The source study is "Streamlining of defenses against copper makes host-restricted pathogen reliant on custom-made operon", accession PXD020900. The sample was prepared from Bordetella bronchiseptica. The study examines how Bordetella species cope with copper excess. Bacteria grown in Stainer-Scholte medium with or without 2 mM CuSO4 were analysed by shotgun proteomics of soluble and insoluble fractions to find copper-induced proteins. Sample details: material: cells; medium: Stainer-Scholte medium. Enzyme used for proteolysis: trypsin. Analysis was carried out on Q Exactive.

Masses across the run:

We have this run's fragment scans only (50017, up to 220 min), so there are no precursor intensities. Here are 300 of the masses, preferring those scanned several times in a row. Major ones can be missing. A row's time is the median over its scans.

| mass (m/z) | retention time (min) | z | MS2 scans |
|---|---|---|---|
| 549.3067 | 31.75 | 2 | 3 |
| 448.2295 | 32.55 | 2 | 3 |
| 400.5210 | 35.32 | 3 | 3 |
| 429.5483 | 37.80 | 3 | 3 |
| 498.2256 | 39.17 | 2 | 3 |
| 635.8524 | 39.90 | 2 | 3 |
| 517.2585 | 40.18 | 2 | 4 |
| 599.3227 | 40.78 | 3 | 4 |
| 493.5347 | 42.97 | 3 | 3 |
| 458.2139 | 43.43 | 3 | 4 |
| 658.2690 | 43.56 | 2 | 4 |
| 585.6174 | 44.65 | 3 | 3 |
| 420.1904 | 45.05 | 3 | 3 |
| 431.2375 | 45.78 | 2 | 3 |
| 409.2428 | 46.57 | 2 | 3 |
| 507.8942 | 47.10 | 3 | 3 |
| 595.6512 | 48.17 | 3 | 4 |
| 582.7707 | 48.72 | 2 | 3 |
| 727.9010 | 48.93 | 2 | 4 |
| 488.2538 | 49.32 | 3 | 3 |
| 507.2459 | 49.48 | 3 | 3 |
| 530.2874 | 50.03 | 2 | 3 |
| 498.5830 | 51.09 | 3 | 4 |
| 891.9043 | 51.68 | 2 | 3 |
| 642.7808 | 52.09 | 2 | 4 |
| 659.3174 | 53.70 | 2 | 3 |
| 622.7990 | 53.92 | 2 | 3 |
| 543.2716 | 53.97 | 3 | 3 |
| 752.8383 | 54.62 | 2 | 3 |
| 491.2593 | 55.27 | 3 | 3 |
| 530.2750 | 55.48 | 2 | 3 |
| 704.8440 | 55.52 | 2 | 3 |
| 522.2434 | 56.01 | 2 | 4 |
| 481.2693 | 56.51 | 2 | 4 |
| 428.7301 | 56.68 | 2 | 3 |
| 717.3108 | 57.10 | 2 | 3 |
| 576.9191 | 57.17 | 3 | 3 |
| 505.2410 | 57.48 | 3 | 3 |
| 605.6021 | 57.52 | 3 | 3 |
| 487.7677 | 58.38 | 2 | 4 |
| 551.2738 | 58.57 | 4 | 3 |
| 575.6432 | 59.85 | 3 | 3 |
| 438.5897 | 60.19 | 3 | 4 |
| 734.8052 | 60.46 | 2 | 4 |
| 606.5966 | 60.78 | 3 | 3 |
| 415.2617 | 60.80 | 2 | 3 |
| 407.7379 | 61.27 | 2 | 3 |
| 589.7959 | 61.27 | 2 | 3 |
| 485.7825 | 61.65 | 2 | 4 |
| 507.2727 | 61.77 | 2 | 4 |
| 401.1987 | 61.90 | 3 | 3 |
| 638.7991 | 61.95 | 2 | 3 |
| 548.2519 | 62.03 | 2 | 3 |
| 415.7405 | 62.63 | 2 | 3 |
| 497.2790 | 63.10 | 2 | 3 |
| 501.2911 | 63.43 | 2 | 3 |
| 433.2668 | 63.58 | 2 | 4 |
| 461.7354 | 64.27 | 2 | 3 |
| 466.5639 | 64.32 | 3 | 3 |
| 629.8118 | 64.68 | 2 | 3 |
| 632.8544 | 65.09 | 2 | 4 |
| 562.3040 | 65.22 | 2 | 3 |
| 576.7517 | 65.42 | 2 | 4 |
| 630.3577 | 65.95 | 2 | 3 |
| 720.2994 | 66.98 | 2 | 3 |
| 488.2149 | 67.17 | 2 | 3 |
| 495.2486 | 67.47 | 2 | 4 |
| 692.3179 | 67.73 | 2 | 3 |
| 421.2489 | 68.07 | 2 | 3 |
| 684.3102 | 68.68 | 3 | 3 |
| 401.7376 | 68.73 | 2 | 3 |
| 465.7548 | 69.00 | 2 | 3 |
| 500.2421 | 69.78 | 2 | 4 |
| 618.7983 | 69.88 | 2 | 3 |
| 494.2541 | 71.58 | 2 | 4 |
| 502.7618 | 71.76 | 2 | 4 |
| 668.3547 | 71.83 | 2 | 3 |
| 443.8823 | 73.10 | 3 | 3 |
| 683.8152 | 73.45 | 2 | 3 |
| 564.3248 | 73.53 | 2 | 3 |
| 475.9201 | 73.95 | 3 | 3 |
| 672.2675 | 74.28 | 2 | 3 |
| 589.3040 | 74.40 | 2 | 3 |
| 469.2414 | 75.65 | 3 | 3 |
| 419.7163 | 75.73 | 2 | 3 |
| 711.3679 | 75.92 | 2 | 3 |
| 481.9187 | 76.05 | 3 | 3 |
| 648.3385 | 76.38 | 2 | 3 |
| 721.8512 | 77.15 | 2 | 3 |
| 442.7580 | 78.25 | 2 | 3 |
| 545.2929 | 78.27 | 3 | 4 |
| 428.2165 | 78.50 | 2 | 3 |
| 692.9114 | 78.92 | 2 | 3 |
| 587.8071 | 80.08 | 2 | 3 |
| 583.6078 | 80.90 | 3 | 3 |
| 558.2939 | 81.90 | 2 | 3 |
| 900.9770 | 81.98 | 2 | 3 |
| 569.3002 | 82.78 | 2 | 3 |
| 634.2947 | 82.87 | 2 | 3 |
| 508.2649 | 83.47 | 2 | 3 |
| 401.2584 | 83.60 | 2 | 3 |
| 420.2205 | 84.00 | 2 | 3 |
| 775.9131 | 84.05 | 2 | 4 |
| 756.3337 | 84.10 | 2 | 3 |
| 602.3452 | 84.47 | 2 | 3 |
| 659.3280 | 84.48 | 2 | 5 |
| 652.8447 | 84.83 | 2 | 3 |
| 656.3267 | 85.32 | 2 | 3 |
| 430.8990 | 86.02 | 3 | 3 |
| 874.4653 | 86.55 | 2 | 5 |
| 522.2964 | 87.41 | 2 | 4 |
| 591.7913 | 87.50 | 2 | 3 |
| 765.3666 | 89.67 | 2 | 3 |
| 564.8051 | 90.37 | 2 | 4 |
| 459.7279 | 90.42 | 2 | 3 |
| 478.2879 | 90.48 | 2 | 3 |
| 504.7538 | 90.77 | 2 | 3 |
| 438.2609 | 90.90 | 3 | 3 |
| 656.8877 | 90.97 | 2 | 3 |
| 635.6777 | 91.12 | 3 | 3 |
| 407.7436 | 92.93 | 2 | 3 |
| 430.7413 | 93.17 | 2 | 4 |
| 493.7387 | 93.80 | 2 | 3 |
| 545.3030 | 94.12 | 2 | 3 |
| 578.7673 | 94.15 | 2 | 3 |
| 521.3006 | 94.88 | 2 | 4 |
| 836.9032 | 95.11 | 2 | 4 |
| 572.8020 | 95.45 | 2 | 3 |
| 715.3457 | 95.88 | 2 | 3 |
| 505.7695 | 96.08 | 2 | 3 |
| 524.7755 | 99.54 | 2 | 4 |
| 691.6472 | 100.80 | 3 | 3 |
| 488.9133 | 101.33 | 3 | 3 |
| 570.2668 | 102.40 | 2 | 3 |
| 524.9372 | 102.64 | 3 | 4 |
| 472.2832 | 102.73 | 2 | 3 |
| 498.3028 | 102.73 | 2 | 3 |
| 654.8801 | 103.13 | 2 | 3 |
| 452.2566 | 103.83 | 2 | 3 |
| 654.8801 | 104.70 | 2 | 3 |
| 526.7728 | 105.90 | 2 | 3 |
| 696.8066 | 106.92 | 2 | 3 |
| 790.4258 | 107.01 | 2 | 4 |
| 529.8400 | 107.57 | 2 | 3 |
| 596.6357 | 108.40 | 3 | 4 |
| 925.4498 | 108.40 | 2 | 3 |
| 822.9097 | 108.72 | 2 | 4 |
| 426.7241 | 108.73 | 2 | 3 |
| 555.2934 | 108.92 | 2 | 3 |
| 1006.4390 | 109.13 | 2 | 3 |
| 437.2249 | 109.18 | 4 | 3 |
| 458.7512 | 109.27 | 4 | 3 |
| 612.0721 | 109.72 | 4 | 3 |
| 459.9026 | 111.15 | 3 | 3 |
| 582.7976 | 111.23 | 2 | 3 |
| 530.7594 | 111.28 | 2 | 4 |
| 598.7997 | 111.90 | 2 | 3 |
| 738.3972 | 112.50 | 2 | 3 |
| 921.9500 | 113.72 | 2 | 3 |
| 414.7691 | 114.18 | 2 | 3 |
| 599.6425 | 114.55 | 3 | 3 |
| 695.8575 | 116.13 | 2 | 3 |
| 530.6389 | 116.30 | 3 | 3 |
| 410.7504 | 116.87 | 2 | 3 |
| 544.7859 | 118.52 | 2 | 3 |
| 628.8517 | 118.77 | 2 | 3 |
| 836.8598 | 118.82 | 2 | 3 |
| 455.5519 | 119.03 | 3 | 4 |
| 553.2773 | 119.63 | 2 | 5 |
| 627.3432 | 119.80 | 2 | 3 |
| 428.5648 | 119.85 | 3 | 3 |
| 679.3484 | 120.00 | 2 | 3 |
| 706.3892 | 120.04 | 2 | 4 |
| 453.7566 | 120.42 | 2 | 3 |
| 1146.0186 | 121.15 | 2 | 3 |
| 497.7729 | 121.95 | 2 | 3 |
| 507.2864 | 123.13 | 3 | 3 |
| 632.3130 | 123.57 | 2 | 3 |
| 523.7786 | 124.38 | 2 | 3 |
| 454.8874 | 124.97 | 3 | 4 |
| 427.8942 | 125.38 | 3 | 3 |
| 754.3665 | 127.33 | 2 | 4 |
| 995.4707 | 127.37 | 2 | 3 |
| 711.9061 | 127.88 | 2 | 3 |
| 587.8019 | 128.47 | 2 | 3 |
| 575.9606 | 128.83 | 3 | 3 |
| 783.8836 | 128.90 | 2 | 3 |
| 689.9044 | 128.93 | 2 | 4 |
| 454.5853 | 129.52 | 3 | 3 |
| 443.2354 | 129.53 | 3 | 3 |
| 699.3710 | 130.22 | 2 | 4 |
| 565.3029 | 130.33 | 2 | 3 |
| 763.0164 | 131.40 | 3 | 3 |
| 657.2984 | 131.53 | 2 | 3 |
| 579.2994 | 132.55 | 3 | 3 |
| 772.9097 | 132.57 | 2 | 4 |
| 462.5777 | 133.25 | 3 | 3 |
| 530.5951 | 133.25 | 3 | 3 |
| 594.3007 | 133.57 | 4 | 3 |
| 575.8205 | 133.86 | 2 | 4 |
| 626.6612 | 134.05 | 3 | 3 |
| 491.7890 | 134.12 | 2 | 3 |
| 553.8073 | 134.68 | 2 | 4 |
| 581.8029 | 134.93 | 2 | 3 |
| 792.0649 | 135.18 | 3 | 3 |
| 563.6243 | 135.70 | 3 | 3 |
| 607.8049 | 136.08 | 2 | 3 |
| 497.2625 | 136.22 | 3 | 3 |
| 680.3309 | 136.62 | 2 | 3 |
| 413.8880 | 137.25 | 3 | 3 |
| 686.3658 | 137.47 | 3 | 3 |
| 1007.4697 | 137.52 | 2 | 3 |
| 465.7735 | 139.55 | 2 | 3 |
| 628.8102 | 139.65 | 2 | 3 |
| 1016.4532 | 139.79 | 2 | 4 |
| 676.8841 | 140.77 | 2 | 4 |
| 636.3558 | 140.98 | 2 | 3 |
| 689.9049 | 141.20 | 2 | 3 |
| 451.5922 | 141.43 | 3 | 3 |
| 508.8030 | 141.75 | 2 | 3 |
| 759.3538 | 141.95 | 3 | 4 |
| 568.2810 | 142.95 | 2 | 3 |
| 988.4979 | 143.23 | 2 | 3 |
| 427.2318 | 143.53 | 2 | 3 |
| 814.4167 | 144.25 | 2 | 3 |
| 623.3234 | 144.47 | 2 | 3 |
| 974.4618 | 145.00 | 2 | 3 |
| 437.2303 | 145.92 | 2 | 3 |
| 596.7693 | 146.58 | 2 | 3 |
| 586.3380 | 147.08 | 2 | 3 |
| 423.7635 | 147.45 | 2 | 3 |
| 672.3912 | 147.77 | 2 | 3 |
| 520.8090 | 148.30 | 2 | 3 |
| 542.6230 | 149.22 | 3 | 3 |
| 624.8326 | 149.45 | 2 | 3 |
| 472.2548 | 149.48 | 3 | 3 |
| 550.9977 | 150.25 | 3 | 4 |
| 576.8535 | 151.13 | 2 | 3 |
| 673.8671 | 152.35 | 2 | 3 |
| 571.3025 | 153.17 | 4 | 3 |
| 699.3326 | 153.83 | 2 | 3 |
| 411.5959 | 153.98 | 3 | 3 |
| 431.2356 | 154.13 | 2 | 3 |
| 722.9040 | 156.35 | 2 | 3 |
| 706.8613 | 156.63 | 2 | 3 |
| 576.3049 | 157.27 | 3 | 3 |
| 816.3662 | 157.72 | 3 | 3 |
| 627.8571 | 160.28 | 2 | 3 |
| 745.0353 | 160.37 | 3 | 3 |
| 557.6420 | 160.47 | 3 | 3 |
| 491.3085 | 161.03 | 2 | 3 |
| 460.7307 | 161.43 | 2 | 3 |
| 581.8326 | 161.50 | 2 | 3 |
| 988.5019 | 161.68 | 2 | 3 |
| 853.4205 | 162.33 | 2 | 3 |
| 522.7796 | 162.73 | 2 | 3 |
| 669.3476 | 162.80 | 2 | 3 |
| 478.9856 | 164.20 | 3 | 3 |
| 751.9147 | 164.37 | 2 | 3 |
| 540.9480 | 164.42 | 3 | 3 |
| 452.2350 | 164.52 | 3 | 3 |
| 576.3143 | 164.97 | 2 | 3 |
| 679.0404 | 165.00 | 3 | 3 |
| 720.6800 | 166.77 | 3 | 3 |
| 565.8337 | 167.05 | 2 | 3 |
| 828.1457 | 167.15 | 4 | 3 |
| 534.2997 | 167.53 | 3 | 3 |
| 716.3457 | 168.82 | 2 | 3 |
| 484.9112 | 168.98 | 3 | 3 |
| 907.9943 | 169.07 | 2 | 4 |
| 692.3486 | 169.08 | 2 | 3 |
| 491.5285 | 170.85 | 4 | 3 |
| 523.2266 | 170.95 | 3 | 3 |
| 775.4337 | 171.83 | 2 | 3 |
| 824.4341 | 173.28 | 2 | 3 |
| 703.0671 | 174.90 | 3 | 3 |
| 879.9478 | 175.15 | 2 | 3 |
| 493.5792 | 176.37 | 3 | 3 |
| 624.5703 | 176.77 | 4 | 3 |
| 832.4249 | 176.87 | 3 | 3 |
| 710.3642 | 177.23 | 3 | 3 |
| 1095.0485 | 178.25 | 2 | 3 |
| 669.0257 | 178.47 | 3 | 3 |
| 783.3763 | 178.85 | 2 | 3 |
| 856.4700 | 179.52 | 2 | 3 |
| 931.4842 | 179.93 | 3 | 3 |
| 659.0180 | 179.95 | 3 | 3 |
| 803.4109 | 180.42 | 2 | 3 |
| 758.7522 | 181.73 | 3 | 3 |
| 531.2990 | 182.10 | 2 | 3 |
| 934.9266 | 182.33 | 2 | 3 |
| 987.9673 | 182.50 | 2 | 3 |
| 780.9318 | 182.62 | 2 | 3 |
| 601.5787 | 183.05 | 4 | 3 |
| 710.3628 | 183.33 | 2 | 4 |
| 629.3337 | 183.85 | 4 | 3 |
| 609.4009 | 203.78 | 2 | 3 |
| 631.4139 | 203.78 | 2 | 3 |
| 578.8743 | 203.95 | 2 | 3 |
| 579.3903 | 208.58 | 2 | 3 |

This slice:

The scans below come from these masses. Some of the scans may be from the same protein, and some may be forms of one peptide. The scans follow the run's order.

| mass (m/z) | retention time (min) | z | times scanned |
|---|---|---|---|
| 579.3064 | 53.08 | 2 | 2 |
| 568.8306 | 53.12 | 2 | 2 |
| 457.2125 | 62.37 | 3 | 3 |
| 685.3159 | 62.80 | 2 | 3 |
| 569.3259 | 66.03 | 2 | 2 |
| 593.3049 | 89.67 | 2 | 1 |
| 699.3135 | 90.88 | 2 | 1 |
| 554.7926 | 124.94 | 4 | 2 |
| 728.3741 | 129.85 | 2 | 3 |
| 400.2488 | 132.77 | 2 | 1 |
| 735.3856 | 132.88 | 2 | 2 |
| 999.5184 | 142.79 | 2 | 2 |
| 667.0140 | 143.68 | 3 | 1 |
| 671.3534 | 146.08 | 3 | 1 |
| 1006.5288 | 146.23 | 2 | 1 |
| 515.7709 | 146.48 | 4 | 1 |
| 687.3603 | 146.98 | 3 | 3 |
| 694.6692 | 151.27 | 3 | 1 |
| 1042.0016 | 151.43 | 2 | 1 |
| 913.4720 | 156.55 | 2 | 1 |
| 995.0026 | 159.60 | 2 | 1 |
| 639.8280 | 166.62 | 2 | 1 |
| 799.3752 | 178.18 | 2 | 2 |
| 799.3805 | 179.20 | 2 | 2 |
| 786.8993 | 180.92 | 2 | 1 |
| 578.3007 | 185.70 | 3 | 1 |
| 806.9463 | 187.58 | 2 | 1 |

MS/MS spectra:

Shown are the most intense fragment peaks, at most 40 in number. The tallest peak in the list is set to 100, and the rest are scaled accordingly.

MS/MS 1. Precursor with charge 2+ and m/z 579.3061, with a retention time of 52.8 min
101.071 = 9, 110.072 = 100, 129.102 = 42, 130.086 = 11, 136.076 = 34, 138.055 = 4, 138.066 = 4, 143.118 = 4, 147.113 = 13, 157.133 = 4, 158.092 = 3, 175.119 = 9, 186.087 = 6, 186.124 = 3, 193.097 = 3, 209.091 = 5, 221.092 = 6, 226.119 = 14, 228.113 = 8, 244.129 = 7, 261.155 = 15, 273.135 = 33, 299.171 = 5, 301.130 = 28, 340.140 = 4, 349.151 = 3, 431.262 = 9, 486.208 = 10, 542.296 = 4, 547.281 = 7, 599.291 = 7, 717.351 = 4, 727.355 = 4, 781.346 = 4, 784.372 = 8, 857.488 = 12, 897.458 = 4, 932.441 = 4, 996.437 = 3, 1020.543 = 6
Assignments: 110.072 imm H, 129.102 y1-H2O, 136.076 imm Y, 273.135 a2, 301.130 b2, 261.155 y2, 147.113 y1, 857.488 y8, 130.086 y1-NH3, 486.208 b4, 431.262 y4, 101.071 imm Q, 784.372 b7, 244.129 y2-NH3, 599.291 b5, 1020.543 y9, 221.092 int. YG, 186.087 int. GQ, 299.171 int. GQL, 727.355 b6, 897.458 b8, 340.140 b3-H2O, 542.296 y5-NH3, 158.092 int. GQ-CO, 193.097 int. YG-CO, 349.151 int. YGQ
Sequence: HYGQLQGLNK, secure

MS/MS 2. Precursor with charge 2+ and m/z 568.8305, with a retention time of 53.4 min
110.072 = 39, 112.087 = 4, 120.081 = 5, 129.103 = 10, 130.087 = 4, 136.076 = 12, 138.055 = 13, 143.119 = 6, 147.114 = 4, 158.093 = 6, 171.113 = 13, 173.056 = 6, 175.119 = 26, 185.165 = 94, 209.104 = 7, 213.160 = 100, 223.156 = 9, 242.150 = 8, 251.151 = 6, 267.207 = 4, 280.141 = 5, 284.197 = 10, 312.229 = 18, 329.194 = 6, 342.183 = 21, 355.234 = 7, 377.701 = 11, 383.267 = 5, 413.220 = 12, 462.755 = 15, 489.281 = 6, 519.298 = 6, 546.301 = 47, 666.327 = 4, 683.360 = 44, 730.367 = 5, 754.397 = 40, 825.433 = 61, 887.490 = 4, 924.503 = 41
Assignments: 213.160 b2, 185.165 a2, 825.433 y8, 546.301 y5, 683.360 y6, 924.503 y9, 754.397 y7, 110.072 imm H, 175.119 y1, 342.183 y6 2+, 312.229 b3, 462.755 y9 2+, 171.113 int. VA, 413.220 y8 2+, 377.701 y7 2+, 284.197 int. LVA, 242.150 int. VAA, 209.104 int. AH, 355.234 int. LVAA, 519.298 y10 2+, 143.119 int. VA-CO, 489.281 y4, 158.093 y1-NH3, 383.267 b4, 280.141 int. AAH, 666.327 y6-NH3, 112.087 imm R-NH3
Sequence: VLVAAHGNSLR, secure

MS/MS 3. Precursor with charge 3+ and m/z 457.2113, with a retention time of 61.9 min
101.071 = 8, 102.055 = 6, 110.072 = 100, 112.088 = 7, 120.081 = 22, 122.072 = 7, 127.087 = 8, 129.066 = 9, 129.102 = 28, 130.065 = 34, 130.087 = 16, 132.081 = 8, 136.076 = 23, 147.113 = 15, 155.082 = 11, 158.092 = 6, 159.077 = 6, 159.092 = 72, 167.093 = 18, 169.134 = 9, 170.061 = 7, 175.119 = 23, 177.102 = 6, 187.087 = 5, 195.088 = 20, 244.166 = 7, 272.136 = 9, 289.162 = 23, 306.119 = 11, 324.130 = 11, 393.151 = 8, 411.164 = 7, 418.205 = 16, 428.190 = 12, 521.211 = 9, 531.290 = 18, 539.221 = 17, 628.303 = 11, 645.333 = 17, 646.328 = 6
Assignments: 110.072 imm H, 159.092 imm W, 175.119 y1, 289.162 y2, 195.088 b2, 167.093 a2, 531.290 y4, 645.333 y5, 539.221 b5, 418.205 y3, 628.303 y5-NH3, 306.119 b3-H2O, 324.130 b3, 521.211 b5-H2O, 272.136 y2-NH3, 393.151 b4-H2O, 101.071 imm Q, 112.088 imm R-NH3, 411.164 b4, 102.055 imm E, 158.092 y1-NH3
Sequence: HGESQWNLENR, secure

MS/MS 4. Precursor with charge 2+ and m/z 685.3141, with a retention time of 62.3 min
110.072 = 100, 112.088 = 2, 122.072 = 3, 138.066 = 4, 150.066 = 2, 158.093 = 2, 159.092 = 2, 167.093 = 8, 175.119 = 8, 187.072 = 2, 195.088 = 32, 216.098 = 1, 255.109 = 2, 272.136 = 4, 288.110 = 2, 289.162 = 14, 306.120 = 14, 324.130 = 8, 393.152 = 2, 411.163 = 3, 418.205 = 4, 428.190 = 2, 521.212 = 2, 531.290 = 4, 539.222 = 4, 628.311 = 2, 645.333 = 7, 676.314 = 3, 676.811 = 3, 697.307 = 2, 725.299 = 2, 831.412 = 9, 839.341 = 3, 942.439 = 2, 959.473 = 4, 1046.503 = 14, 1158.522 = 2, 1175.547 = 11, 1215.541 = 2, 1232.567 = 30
Same neutral mass as scan 3, at another charge and at about the same time. Recurring here: scan 3's b3, b4, b5, y1, y2, y3, y4 and y5.
Assignments: 110.072 imm H, 195.088 b2, 1232.567 y10, 306.120 b3-H2O, 1046.503 y8, 289.162 y2, 1175.547 y9, 831.412 y6, 175.119 y1, 167.093 a2, 324.130 b3, 645.333 y5, 272.136 y2-NH3, 418.205 y3, 959.473 y7, 539.222 b5, 531.290 y4, 411.163 b4, 676.811 precursor-H2O 2+ iso1, 839.341 b7, 676.314 precursor-H2O 2+, 393.152 b4-H2O, 521.212 b5-H2O, 1215.541 y10-NH3, 158.093 y1-NH3, 628.311 y5-NH3, 112.088 imm R-NH3, 187.072 int. GE, 1158.522 y9-NH3, 159.092 imm W, 725.299 b6, 697.307 a6, 942.439 y7-NH3, 216.098 int. SQ
Sequence: HGESQWNLENR, secure

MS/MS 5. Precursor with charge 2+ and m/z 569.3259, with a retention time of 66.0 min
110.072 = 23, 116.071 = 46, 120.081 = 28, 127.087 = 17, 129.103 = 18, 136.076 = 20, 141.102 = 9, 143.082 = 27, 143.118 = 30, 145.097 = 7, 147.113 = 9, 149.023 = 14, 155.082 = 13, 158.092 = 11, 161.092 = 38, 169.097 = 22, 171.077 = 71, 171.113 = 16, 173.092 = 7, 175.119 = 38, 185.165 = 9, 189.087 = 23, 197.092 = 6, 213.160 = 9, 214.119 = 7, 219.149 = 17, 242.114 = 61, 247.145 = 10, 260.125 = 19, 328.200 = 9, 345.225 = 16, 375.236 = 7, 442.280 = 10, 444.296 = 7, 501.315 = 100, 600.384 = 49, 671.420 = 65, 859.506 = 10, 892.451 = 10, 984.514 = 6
Assignments: no assignments
Sequence: unassigned

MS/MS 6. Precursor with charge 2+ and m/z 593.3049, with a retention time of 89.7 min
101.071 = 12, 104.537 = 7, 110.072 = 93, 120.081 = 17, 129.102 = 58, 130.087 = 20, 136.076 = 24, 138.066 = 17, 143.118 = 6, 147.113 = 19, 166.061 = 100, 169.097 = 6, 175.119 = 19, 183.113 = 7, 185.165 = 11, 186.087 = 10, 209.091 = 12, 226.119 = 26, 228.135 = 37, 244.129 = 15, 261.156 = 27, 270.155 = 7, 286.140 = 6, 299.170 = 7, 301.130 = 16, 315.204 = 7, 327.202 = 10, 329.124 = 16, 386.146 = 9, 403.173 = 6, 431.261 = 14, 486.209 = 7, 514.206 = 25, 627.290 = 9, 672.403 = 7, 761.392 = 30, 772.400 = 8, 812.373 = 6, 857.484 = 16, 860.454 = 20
Against scan 1, the neutral mass is about 28.00 Da heavier. The peaks in common include scan 1's y1, y2, y4 and y8. Moved by the same mass: scan 1's b2 to 329.124, b4 to 514.206, b5 to 627.290, b7 to 812.373.
Assignments: 166.061 b1, 110.072 imm H, 129.102 y1-H2O, 228.135 int. LN, 261.156 y2, 514.206 b4, 136.076 imm Y, 130.087 y1-NH3, 147.113 y1, 138.066 a1, 857.484 y8, 301.130 a2, 329.124 b2, 244.129 y2-NH3, 431.261 y4, 101.071 imm Q, 186.087 int. GQ, 386.146 b3, 627.290 b5, 299.170 int. GQL, 486.209 a4, 672.403 y6, 812.373 b7
Sequence: (fo)-HYGQLQGLNK, probable

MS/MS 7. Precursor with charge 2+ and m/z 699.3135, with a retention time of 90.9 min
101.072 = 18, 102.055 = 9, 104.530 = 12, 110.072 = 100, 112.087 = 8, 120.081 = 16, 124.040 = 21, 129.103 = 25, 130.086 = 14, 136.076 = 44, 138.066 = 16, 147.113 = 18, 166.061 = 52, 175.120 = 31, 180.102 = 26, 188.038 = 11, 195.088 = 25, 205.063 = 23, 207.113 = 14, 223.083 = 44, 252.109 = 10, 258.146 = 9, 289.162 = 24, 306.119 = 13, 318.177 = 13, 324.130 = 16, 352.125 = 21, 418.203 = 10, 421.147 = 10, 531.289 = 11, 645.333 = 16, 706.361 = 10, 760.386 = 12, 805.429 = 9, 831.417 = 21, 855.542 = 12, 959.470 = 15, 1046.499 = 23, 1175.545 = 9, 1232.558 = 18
Relative to scan 4, this peptide measures about 28.00 Da heavier. Shared peaks include that scan's y3, y4, y5, y6, y7, y8, y9 and y10. Moved by the same mass: that scan's b2 to 223.083, b3 to 352.125.
Assignments: 110.072 imm H, 166.061 b1, 223.083 b2, 175.120 y1, 195.088 a2, 289.162 y2, 1046.499 y8, 352.125 b3, 831.417 y6, 1232.558 y10, 101.072 imm Q, 645.333 y5, 324.130 a3, 138.066 a1, 959.470 y7, 531.289 y4, 418.203 y3, 421.147 b4-H2O, 102.055 imm E, 1175.545 y9, 112.087 imm R-NH3
Sequence: (fo)-HGESQWNLENR, probable

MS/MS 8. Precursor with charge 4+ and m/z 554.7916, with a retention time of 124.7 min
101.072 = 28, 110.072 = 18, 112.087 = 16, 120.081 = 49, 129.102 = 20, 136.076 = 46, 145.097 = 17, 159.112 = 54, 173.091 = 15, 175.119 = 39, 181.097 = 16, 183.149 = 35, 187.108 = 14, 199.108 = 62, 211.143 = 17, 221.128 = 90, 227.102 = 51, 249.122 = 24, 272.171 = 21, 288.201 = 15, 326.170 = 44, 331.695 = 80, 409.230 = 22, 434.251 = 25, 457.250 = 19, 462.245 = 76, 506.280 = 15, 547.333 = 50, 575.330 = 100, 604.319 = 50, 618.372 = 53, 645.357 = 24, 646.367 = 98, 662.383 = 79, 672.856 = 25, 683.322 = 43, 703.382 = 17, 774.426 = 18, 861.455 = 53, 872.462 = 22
Assignments: 575.330 b5, 646.367 b6, 331.695 y5 2+, 662.383 y5, 462.245 b4, 199.108 int. PE-CO, 618.372 a6, 227.102 int. PE, 547.333 a5, 136.076 imm Y, 326.170 int. PLD, 683.322 int. PLDLED, 175.119 y1, 183.149 int. PL-CO, 672.856 y11 2+, 434.251 a4, 645.357 y5-NH3, 409.230 y3, 872.462 b8, 272.171 y2, 110.072 imm H, 211.143 int. PL, 112.087 imm R-NH3
Sequence: RAYAIAPEPLDLEDPRHPR, probable

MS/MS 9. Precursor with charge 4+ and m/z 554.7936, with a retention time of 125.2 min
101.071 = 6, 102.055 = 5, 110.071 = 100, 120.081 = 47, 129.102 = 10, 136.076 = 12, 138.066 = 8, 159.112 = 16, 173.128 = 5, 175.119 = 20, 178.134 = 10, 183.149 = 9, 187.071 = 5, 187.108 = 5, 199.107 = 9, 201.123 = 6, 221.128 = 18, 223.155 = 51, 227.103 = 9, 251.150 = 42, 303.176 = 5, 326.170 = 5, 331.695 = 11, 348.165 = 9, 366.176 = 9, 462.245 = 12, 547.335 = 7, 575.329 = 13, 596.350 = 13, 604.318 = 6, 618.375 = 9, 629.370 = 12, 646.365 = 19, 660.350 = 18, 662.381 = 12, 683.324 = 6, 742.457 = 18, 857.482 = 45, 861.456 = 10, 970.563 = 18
Same precursor as scan 8. Shared peaks include scan 8's b4, b5, b6, y1, y5 and y5 2+.
Assignments: 110.071 imm H, 175.119 y1, 646.365 b6, 575.329 b5, 136.076 imm Y, 462.245 b4, 662.381 y5, 331.695 y5 2+, 618.375 a6, 547.335 a5, 683.324 int. PLDLED, 326.170 int. PLD, 102.055 imm E
Sequence: RAYAIAPEPLDLEDPRHPR, probable
Probably co-isolated: HLDLGGGLGIR (2+, m/z 554.32): 251.150 b2, 366.176 b3, 629.370 y7, 742.457 y8, 857.482 y9, 970.563 y10

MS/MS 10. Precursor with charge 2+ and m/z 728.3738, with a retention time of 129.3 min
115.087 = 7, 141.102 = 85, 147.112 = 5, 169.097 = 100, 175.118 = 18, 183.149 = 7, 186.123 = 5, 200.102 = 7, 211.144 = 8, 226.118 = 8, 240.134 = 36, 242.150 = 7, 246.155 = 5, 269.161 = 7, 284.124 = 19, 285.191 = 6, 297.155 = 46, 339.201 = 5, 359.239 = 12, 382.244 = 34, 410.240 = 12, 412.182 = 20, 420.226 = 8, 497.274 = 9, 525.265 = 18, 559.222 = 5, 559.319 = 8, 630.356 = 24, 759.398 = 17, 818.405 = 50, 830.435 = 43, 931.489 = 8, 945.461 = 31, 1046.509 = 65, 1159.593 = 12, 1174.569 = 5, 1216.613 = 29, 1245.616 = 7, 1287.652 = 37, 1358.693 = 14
Assignments: 818.405 y7, 525.265 b5, 497.274 a5, 420.226 y3, 211.144 b2, 931.489 y8, 1245.616 y11, 183.149 a2, 1174.569 y10, 147.112 y1
Sequence: IPADQLPATEC(cam)LK, favoured; or IPAQDLPATEC(cam)LK, outside chance

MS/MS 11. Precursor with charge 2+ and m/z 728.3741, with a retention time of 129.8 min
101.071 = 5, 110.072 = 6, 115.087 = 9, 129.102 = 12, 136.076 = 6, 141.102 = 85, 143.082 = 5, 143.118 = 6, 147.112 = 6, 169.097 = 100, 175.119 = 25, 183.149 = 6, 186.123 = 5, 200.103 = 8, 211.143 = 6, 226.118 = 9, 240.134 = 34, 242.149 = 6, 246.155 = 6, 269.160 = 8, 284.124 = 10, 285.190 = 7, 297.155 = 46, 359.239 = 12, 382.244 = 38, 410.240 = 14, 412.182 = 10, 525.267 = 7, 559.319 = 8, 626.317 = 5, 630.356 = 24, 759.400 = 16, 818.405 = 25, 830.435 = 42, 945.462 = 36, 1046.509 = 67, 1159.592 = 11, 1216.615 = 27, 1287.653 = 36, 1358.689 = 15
Assignments: 818.405 y7, 129.102 y1-H2O, 525.267 b5, 147.112 y1, 211.143 b2, 183.149 a2, 101.071 imm Q
Sequence: IPADQLPATEC(cam)LK, favoured; or IPAQDLPATEC(cam)LK, outside chance

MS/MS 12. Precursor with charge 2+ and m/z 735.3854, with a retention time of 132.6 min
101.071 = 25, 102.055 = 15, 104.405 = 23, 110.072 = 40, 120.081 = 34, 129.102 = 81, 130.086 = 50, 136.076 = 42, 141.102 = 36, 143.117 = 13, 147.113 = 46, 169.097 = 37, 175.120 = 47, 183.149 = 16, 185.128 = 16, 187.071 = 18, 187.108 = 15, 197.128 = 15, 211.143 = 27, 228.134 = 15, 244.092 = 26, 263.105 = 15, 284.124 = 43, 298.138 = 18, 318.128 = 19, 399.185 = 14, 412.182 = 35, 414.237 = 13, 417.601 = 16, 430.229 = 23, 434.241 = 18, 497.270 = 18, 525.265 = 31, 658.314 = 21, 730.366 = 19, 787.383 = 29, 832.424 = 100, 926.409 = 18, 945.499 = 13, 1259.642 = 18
Assignments: 832.424 y7, 129.102 y1-H2O, 130.086 y1-NH3, 147.113 y1, 284.124 int. PAD, 412.182 int. PADQ, 525.265 b5, 211.143 b2, 101.071 imm Q, 434.241 y3, 497.270 a5, 183.149 a2, 102.055 imm E, 399.185 int. PATE, 945.499 y8
Sequence: IPADQLPATEC(pam)LK, uncertain

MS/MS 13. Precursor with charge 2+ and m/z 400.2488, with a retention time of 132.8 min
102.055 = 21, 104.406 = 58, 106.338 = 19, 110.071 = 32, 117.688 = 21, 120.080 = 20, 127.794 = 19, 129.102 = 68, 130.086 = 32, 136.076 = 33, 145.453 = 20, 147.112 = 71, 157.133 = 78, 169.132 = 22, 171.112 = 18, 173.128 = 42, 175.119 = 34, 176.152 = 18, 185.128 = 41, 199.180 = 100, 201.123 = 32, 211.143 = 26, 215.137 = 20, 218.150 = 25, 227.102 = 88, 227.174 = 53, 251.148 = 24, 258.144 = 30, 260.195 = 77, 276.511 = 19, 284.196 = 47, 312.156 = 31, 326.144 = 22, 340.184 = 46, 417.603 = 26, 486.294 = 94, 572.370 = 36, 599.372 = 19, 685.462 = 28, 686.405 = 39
Assignments: 486.294 y4, 260.195 y2, 147.112 y1, 129.102 y1-H2O, 340.184 int. LPE, 173.128 a2, 686.405 y6, 130.086 y1-NH3, 201.123 b2, 102.055 imm E, 599.372 y5
Sequence: ISLPELK, secure

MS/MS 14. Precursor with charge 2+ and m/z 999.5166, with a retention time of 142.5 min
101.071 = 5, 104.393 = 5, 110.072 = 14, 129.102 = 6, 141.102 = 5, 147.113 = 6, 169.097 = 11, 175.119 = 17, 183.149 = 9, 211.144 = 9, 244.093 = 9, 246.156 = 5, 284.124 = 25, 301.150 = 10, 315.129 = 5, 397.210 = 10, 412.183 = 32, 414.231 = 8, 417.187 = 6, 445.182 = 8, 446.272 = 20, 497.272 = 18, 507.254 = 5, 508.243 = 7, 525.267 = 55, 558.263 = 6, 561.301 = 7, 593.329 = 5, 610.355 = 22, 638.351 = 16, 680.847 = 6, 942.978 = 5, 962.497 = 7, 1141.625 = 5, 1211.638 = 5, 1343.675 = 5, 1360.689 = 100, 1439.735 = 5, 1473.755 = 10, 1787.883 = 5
Assignments: 1360.689 y12, 525.267 b5, 412.183 int. PADQ, 284.124 int. PAD, 610.355 a6, 446.272 y4, 497.272 a5, 175.119 y1, 638.351 b6, 169.097 int. PA, 397.210 b4, 211.144 b2, 244.093 int. DQ, 183.149 a2, 561.301 y5, 508.243 b5-NH3, 680.847 y12 2+, 101.071 imm Q, 1787.883 y16, 141.102 int. PA-CO, 315.129 int. ADQ, 507.254 b5-H2O, 942.978 y17 2+, 246.156 y2
Sequence: IPADQLPATEC(cam)LKDTVAR, secure

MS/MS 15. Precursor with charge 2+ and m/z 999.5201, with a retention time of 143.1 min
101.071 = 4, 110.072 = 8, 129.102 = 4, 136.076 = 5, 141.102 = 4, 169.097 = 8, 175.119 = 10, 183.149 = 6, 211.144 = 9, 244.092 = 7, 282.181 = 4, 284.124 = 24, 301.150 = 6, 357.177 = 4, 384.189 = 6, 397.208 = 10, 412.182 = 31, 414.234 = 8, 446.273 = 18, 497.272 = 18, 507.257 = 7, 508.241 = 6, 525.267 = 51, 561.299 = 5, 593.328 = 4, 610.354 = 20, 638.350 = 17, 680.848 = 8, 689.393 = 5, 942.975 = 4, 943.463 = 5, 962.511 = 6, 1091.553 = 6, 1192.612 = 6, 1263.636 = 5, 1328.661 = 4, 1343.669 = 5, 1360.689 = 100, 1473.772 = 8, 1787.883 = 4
Same precursor as scan 14. Recurring here: that scan's b6, y1, y4, y5, y12, y12 2+, y16 and y17 2+.
Assignments: 1360.689 y12, 525.267 b5, 412.182 int. PADQ, 284.124 int. PAD, 610.354 a6, 446.273 y4, 497.272 a5, 638.350 b6, 175.119 y1, 397.208 b4, 211.144 b2, 680.848 y12 2+, 1473.772 y13, 169.097 int. PA, 244.092 int. DQ, 507.257 b5-H2O, 962.511 y8, 183.149 a2, 508.241 b5-NH3, 1091.553 y9, 1263.636 y11, 1343.669 y12-NH3, 561.299 y5, 689.393 y6, 942.975 y17 2+, 1787.883 y16, 141.102 int. PA-CO, 101.071 imm Q, 282.181 b3, 357.177 int. DQL
Sequence: IPADQLPATEC(cam)LKDTVAR, secure

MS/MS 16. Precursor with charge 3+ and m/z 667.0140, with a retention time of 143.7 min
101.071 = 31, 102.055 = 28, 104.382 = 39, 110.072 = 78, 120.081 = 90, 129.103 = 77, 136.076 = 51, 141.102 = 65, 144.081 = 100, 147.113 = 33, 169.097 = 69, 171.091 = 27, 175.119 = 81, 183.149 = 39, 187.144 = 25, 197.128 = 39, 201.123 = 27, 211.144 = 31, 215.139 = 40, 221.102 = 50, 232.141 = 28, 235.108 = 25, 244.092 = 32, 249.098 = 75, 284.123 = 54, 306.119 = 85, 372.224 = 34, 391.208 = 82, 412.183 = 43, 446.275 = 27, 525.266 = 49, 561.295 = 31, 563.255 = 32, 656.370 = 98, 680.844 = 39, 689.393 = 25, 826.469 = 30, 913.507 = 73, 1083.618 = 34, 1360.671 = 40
Assignments: 175.119 y1, 525.266 b5, 1360.671 y12, 183.149 a2, 680.844 y12 2+, 101.071 imm Q, 211.144 b2, 561.295 y5, 102.055 imm E, 446.275 y4, 689.393 y6
Sequence: IPADQLPATEC(cam)LKDTVAR isolated at M+1, probable

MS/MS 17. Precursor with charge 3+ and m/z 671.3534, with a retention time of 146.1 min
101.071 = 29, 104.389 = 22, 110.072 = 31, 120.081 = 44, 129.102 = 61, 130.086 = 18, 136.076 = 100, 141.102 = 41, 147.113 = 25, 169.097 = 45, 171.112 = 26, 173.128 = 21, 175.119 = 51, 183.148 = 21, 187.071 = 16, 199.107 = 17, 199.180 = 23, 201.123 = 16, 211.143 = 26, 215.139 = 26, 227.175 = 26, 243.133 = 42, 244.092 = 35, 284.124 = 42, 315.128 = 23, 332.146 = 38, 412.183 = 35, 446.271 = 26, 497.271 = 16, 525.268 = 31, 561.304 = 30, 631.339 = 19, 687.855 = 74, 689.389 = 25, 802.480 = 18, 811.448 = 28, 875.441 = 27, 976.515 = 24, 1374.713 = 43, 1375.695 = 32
Relative to scan 15, the neutral mass is about 14.01 Da heavier. Shared peaks include scan 15's b2, b5, y1, y4, y5 and y6. Shifted by that mass, divided by the ion's charge: that scan's y8 to 976.515, y12 to 1374.713, y12 2+ to 687.855.
Assignments: 687.855 y12 2+, 175.119 y1, 1374.713 y12, 284.124 int. PAD, 412.183 int. PADQ, 525.268 b5, 561.304 y5, 101.071 imm Q, 875.441 b16-NH3 2+, 211.143 b2, 446.271 y4, 689.389 y6, 976.515 y8, 315.128 int. ADQ, 183.148 a2, 802.480 y7, 497.271 a5
Sequence: IPADQLPATEC(pam)LKDTVAR, probable

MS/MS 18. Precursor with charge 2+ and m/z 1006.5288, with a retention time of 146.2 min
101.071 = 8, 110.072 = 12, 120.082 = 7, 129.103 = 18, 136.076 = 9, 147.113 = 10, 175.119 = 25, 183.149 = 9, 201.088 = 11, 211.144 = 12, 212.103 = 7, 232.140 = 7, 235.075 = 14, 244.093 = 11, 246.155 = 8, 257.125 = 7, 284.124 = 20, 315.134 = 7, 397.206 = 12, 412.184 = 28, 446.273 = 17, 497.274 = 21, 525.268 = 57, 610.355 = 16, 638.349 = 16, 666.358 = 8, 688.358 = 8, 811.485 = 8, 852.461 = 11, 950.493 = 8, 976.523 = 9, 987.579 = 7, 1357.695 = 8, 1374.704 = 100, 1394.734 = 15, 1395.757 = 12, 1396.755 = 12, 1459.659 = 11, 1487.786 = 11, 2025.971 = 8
Assignments: 1374.704 y12, 525.268 b5, 412.184 int. PADQ, 175.119 y1, 497.274 a5, 284.124 int. PAD, 446.273 y4, 610.355 a6, 638.349 b6, 397.206 b4, 211.144 b2, 1487.786 y13, 244.093 int. DQ, 976.523 y8, 183.149 a2, 246.155 y2, 101.071 imm Q
Sequence: IPADQLPATEC(cam)LKD(me)TVAR, outside chance; or IPADQLPATEC(cam)LK(me)DTVAR, outside chance

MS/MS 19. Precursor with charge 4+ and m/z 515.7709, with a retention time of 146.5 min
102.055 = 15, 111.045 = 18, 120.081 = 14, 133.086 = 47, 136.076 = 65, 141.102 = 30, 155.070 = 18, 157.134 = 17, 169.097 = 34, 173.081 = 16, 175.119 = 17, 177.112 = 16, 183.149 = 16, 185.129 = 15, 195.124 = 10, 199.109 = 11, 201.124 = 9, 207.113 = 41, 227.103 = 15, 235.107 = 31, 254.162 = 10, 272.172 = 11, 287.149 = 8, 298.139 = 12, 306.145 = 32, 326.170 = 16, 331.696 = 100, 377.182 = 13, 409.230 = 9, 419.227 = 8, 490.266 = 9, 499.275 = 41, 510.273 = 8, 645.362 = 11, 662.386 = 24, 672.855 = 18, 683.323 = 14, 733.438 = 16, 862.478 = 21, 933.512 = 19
Relative to scan 8, this peptide measures about 156.08 Da lighter. The peaks in common include that scan's y1, y2, y3, y5, y5 2+ and y11 2+.
Assignments: 331.696 y5 2+, 136.076 imm Y, 207.113 a2, 169.097 int. AP, 306.145 b3, 235.107 b2, 141.102 int. AP-CO, 662.386 y5, 672.855 y11 2+, 157.134 int. AI-CO, 175.119 y1, 326.170 int. PLD, 185.129 int. AI, 102.055 imm E, 227.103 int. PE, 683.323 int. PLDLED, 298.139 int. APE, 199.109 int. PE-CO, 272.172 y2, 645.362 y5-NH3, 254.162 y2-H2O, 490.266 b5, 409.230 y3, 510.273 y8 2+, 419.227 b4
Sequence: AYAIAPEPLDLEDPRHPR, secure

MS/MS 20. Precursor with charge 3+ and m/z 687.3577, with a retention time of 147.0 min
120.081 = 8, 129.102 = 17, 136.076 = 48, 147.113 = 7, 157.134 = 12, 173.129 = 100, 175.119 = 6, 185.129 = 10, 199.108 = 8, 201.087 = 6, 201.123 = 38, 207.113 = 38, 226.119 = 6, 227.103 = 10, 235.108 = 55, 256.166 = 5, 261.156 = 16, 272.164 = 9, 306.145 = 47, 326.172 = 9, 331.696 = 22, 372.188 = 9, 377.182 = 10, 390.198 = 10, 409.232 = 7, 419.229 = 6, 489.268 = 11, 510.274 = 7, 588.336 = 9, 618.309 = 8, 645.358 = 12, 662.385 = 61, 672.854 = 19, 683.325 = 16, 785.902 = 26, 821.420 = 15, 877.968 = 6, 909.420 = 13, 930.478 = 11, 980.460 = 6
Same neutral mass as scan 19, at another charge. Recurring here: scan 19's b3, b4, y1, y3, y5, y5 2+, y8 2+ and y11 2+.
Assignments: 662.385 y5, 235.108 b2, 136.076 imm Y, 306.145 b3, 207.113 a2, 785.902 y13 2+, 331.696 y5 2+, 672.854 y11 2+, 683.325 int. PLDLED, 821.420 y14 2+, 157.134 int. AI-CO, 645.358 y5-NH3, 227.103 int. PE, 185.129 int. AI, 326.172 int. PLD, 199.108 int. PE-CO, 409.232 y3, 510.274 y8 2+, 175.119 y1, 877.968 y15 2+, 419.229 b4, 256.166 int. AIA
Sequence: AYAIAPEPLDLEDPRHPR, secure

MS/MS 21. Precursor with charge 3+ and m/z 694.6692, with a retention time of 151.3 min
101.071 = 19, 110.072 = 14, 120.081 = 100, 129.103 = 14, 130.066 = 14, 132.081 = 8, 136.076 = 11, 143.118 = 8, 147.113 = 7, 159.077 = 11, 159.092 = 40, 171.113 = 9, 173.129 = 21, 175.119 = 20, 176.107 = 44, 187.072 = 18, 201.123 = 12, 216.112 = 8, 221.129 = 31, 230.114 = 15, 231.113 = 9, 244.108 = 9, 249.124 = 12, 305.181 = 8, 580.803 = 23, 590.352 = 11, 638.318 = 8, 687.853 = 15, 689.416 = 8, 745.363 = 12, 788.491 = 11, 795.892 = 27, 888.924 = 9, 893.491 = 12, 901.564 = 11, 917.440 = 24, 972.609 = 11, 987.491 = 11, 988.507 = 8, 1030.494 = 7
Assignments: 120.081 imm F, 159.092 imm W, 221.129 a2, 795.892 y14 2+, 917.440 y16 2+, 580.803 y10 2+, 175.119 y1, 101.071 imm Q, 687.853 y12 2+, 745.363 y13 2+, 249.124 b2, 159.077 int. TG, 244.108 int. GW, 231.113 b2-H2O, 888.924 y15 2+, 638.318 y11 2+, 216.112 int. GW-CO, 1030.494 y9-NH3
Sequence: FTGWTDVDLTETGREQAR, probable

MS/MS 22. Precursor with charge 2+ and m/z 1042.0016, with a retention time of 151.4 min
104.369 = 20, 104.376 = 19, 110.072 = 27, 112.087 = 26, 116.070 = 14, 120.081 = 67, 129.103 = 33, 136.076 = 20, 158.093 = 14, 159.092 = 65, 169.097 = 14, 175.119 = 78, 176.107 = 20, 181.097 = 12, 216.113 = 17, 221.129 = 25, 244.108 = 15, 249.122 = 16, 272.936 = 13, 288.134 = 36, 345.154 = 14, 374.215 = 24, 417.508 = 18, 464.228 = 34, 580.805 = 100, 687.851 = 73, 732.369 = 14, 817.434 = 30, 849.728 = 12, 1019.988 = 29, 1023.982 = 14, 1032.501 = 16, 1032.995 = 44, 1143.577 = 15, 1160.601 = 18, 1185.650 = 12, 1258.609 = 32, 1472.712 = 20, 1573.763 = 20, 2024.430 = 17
Assignments: 580.805 y10 2+, 175.119 y1, 687.851 y12 2+, 120.081 imm F, 159.092 imm W, 1032.995 precursor-H2O 2+ iso1, 288.134 b3-H2O, 1258.609 y11-NH3, 817.434 y7, 112.087 imm R-NH3, 221.129 a2, 374.215 y3, 1160.601 y10, 216.113 int. GW-CO, 1032.501 precursor-H2O 2+, 249.122 b2, 244.108 int. GW, 1143.577 y10-NH3, 345.154 int. TGW, 158.093 y1-NH3
Sequence: FTGWTDVDLTETGREQAR isolated at M+1, probable

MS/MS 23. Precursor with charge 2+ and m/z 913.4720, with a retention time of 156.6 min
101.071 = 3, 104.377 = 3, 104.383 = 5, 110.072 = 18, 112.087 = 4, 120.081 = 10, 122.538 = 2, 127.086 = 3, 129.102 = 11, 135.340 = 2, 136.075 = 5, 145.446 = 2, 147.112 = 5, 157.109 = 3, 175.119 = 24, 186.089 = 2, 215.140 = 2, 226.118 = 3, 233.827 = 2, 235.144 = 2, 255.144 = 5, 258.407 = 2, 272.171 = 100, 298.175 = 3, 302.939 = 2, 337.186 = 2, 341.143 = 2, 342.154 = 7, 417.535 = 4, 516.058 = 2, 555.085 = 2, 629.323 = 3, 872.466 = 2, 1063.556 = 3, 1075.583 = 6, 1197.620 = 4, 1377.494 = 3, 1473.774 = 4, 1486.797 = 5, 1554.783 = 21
Compared with scan 8, the neutral mass is about 390.21 Da lighter. Recurring here: that scan's b8, y1 and y2.
Assignments: 272.171 y2, 175.119 y1, 1554.783 b14, 136.075 imm Y, 255.144 y2-NH3, 112.087 imm R-NH3, 1197.620 b11, 157.109 y1-H2O, 629.323 y5, 872.466 b8
Sequence: RAYAIAPEPLDLEDPR, probable

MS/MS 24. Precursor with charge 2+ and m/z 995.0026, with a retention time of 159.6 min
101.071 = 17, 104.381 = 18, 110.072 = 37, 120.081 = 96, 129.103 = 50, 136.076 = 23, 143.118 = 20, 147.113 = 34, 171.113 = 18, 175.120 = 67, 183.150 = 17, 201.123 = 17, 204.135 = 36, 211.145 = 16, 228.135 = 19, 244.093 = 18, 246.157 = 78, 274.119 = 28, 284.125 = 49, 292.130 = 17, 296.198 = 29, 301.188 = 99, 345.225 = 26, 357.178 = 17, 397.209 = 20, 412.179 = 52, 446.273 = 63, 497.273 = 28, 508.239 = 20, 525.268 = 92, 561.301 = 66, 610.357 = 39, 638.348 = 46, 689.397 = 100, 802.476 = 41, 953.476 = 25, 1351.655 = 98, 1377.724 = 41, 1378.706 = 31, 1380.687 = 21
Compared with scan 14, the neutral mass is about 9.03 Da lighter. The peaks in common include that scan's b2, b4, b5, b6, y1, y2, y4 and y5. Shifted by that mass: scan 14's y12 to 1351.655.
Assignments: 689.397 y6, 1351.655 y12, 525.268 b5, 246.157 y2, 175.120 y1, 561.301 y5, 446.273 y4, 284.125 int. PAD, 638.348 b6, 802.476 y7, 610.357 a6, 497.273 a5, 345.225 y3, 953.476 y8, 397.209 b4, 508.239 b5-NH3, 143.118 int. VA-CO, 244.093 int. DQ, 171.113 int. VA, 183.150 a2, 357.178 int. DQL, 101.071 imm Q, 201.123 int. TV, 211.145 b2
Sequence: IPADQLPATEC(triox)LKDTVAR, probable

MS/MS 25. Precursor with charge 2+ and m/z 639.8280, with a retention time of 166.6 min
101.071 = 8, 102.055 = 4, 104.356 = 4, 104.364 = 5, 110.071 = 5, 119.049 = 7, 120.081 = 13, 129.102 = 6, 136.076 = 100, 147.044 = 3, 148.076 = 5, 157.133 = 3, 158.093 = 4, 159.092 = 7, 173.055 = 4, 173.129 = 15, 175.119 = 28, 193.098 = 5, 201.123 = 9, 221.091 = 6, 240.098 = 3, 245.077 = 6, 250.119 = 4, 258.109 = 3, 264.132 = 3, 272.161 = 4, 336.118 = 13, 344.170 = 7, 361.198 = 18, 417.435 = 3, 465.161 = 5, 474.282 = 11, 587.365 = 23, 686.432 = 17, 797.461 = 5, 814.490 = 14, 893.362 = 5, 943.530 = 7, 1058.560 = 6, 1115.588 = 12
Assignments: 136.076 imm Y, 175.119 y1, 587.365 y4, 361.198 y2, 686.432 y5, 814.490 y6, 336.118 b3, 1115.588 y9, 474.282 y3, 101.071 imm Q, 943.530 y7, 344.170 y2-NH3, 159.092 imm W, 1058.560 y8, 245.077 int. DE, 221.091 b2, 193.098 a2, 465.161 b4, 797.461 y6-NH3, 158.093 y1-NH3, 102.055 imm E, 173.055 int. GD, 240.098 int. EQ-H2O, 258.109 int. EQ
Sequence: YGDEQVLIWR, secure

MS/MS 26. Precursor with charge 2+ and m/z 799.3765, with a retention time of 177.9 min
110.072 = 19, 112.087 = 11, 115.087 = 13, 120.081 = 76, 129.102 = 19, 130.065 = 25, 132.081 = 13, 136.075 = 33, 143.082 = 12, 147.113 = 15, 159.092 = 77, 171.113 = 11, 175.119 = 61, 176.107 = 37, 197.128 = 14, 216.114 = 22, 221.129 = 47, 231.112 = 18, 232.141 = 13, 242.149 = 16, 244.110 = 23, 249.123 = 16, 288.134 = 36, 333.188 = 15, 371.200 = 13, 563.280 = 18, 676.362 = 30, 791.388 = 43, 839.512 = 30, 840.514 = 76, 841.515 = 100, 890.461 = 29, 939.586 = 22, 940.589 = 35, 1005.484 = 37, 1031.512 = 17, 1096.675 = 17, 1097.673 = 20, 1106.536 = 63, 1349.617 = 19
Assignments: 159.092 imm W, 120.081 imm F, 1106.536 y10, 175.119 y1, 221.129 a2, 791.388 y7, 1005.484 y9, 288.134 b3-H2O, 676.362 y6, 890.461 y8, 244.110 int. GW, 216.114 int. GW-CO, 1349.617 y12, 231.112 b2-H2O, 563.280 y5, 249.123 b2, 333.188 y3, 232.141 y2, 112.087 imm R-NH3
Sequence: FTGWTDVDLTETGR, secure

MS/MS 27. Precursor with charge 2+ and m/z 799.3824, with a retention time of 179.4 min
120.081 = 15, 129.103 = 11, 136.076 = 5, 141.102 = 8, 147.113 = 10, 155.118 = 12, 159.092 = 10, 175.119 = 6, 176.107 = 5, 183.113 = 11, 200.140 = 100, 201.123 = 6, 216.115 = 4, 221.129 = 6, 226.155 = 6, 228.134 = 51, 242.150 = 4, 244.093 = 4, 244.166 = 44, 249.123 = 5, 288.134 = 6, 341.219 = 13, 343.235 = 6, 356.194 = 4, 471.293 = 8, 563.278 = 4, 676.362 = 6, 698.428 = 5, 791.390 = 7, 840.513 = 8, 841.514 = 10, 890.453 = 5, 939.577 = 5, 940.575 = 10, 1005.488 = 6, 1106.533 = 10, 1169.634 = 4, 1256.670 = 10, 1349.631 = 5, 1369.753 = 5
Same precursor as scan 26, but 2 min later. Shared peaks include that scan's y1, y5, y6, y7, y8, y9, y10 and y12.
Assignments: 120.081 imm F, 159.092 imm W, 1106.533 y10, 791.390 y7, 676.362 y6, 221.129 a2, 1005.488 y9, 288.134 b3-H2O, 175.119 y1, 890.453 y8, 249.123 b2, 1349.631 y12, 563.278 y5
Sequence: FTGWTDVDLTETGR, secure

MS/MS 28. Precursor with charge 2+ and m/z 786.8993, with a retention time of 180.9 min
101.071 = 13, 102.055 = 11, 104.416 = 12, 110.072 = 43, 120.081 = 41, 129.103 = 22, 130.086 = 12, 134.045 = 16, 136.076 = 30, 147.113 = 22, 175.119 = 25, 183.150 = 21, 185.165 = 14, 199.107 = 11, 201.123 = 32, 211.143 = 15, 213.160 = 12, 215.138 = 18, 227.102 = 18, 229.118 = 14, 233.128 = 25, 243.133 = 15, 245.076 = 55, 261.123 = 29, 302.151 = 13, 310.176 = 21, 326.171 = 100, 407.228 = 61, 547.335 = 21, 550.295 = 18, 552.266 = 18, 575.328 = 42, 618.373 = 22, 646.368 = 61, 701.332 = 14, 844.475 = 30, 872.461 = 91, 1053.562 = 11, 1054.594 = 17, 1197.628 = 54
Relative to scan 8, the neutral mass is about 643.35 Da lighter. Shared peaks include scan 8's b5, b6 and b8.
Assignments: 326.171 int. PLD, 872.461 b8, 646.368 b6, 245.076 y2-H2O, 1197.628 b11, 575.328 b5, 136.076 imm Y, 618.373 a6, 547.335 a5, 552.266 int. PEPLD, 134.045 y1, 701.332 y6, 102.055 imm E
Sequence: RAYAIAPEPLDLED, probable

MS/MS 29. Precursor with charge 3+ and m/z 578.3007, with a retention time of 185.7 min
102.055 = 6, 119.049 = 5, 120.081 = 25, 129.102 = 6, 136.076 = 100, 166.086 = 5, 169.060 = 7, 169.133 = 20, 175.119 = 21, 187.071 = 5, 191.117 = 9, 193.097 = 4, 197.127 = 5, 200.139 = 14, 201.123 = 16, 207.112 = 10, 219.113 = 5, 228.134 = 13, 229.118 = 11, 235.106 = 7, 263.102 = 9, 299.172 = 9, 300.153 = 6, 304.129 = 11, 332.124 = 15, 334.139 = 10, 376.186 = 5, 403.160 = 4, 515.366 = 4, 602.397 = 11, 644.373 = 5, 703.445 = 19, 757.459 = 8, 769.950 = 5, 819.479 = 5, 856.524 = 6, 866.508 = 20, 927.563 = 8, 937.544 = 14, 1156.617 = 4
Assignments: 136.076 imm Y, 120.081 imm F, 175.119 y1, 866.508 y7, 703.445 y6, 201.123 int. DL-CO, 332.124 b3-H2O, 937.544 y8, 200.139 y3-NH3 2+, 602.397 y5, 229.118 int. DL, 334.139 int. AFD, 207.112 int. YA-CO, 263.102 int. FD, 191.117 int. AF-CO, 235.106 int. YA, 169.060 b2-H2O, 102.055 a1, 300.153 int. DLA, 187.071 b2, 376.186 int. FDL, 219.113 int. AF, 403.160 b4-H2O, 515.366 y4
Sequence: EGYAFDLAYTSVLKR, secure

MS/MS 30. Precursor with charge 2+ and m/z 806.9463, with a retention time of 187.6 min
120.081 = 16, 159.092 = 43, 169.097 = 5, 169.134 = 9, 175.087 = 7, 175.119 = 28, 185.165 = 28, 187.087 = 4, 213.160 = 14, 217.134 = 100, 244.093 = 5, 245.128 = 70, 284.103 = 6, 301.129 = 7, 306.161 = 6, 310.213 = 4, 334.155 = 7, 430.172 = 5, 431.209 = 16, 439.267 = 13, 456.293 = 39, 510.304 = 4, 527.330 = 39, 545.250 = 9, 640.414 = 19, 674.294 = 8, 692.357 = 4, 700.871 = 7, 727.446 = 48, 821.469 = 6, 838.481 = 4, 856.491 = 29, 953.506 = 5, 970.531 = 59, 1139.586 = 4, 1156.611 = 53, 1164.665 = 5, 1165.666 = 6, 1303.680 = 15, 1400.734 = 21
Assignments: 217.134 int. PF-CO, 245.128 int. PF, 970.531 y9, 1156.611 y10, 727.446 y7, 159.092 imm W, 527.330 y5, 456.293 y4, 856.491 y8, 185.165 a2, 175.119 y1, 1400.734 y12, 640.414 y6, 120.081 imm F, 431.209 int. PFW, 1303.680 y11, 213.160 b2, 439.267 b4-H2O, 545.250 int. PFWN, 674.294 int. PFWNE, 700.871 y12 2+, 334.155 int. FW, 301.129 int. WN, 306.161 int. FW-CO, 169.097 int. AP, 244.093 int. NE, 953.506 y9-NH3, 430.172 int. WNE, 692.357 y12-NH3 2+, 510.304 y5-NH3, 838.481 y8-H2O, 1139.586 b10-H2O, 310.213 b3
Sequence: VLPFWNESIAPAIR, secure

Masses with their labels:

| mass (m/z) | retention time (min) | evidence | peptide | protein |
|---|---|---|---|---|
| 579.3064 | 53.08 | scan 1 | HYGQLQGLNK | gpmA |
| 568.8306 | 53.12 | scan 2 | VLVAAHGNSLR | gpmA |
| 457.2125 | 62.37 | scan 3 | HGESQWNLENR | gpmA |
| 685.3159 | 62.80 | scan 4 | HGESQWNLENR | gpmA |
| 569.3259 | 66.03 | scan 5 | unassigned | - |
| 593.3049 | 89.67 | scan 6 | (fo)-HYGQLQGLNK | gpmA |
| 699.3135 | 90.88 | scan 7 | (fo)-HGESQWNLENR | gpmA |
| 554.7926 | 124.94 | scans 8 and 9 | RAYAIAPEPLDLEDPRHPR | gpmA |
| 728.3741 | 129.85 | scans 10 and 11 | IPADQLPATEC(cam)LK (uncertain) | gpmA, if the peptide is right |
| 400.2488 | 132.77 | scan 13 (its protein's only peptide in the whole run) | ISLPELK | TRAP transporter large permease protein (A0ABR4RKQ2) (rests on one peptide) |
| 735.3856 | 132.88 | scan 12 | IPADQLPATEC(pam)LK (only a guess) | gpmA, if the peptide is right |
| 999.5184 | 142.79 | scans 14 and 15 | IPADQLPATEC(cam)LKDTVAR | gpmA |
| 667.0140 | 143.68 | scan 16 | IPADQLPATEC(cam)LKDTVAR isolated at M+1 | gpmA |
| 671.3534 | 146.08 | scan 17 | IPADQLPATEC(pam)LKDTVAR | gpmA |
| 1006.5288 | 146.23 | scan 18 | IPADQLPATEC(cam)LKD(me)TVAR (only a guess) | gpmA, if the peptide is right |
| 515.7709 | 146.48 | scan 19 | AYAIAPEPLDLEDPRHPR | gpmA |
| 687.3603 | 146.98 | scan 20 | AYAIAPEPLDLEDPRHPR | gpmA |
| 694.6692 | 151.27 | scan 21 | FTGWTDVDLTETGREQAR | gpmA |
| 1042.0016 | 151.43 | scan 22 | FTGWTDVDLTETGREQAR isolated at M+1 | gpmA |
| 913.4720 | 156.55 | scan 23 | RAYAIAPEPLDLEDPR | gpmA |
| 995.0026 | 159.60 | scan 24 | IPADQLPATEC(triox)LKDTVAR | gpmA |
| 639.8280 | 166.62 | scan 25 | YGDEQVLIWR | gpmA |
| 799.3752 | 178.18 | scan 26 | FTGWTDVDLTETGR | gpmA |
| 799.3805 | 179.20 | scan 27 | FTGWTDVDLTETGR | gpmA |
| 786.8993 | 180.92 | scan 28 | RAYAIAPEPLDLED | gpmA |
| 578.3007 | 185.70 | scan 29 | EGYAFDLAYTSVLKR | gpmA |
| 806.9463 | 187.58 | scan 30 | VLPFWNESIAPAIR | gpmA |

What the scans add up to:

- Scans 1, 2, 3, 4, 6, 7, 8, 9, 14, 15, 16, 17, 19, 20, 21, 22, 23, 24, 25, 26, 27, 28, 29 and 30: 13 peptides of 2,3-bisphosphoglycerate-dependent phosphoglycerate mutase (gpmA, Q7WQN2). These scans cover residues 9-37, 46-60, 89-98, 105-133, 141-172 and 177-187 of its 250 residues. Scans 10, 11, 12 and 18 may belong here too.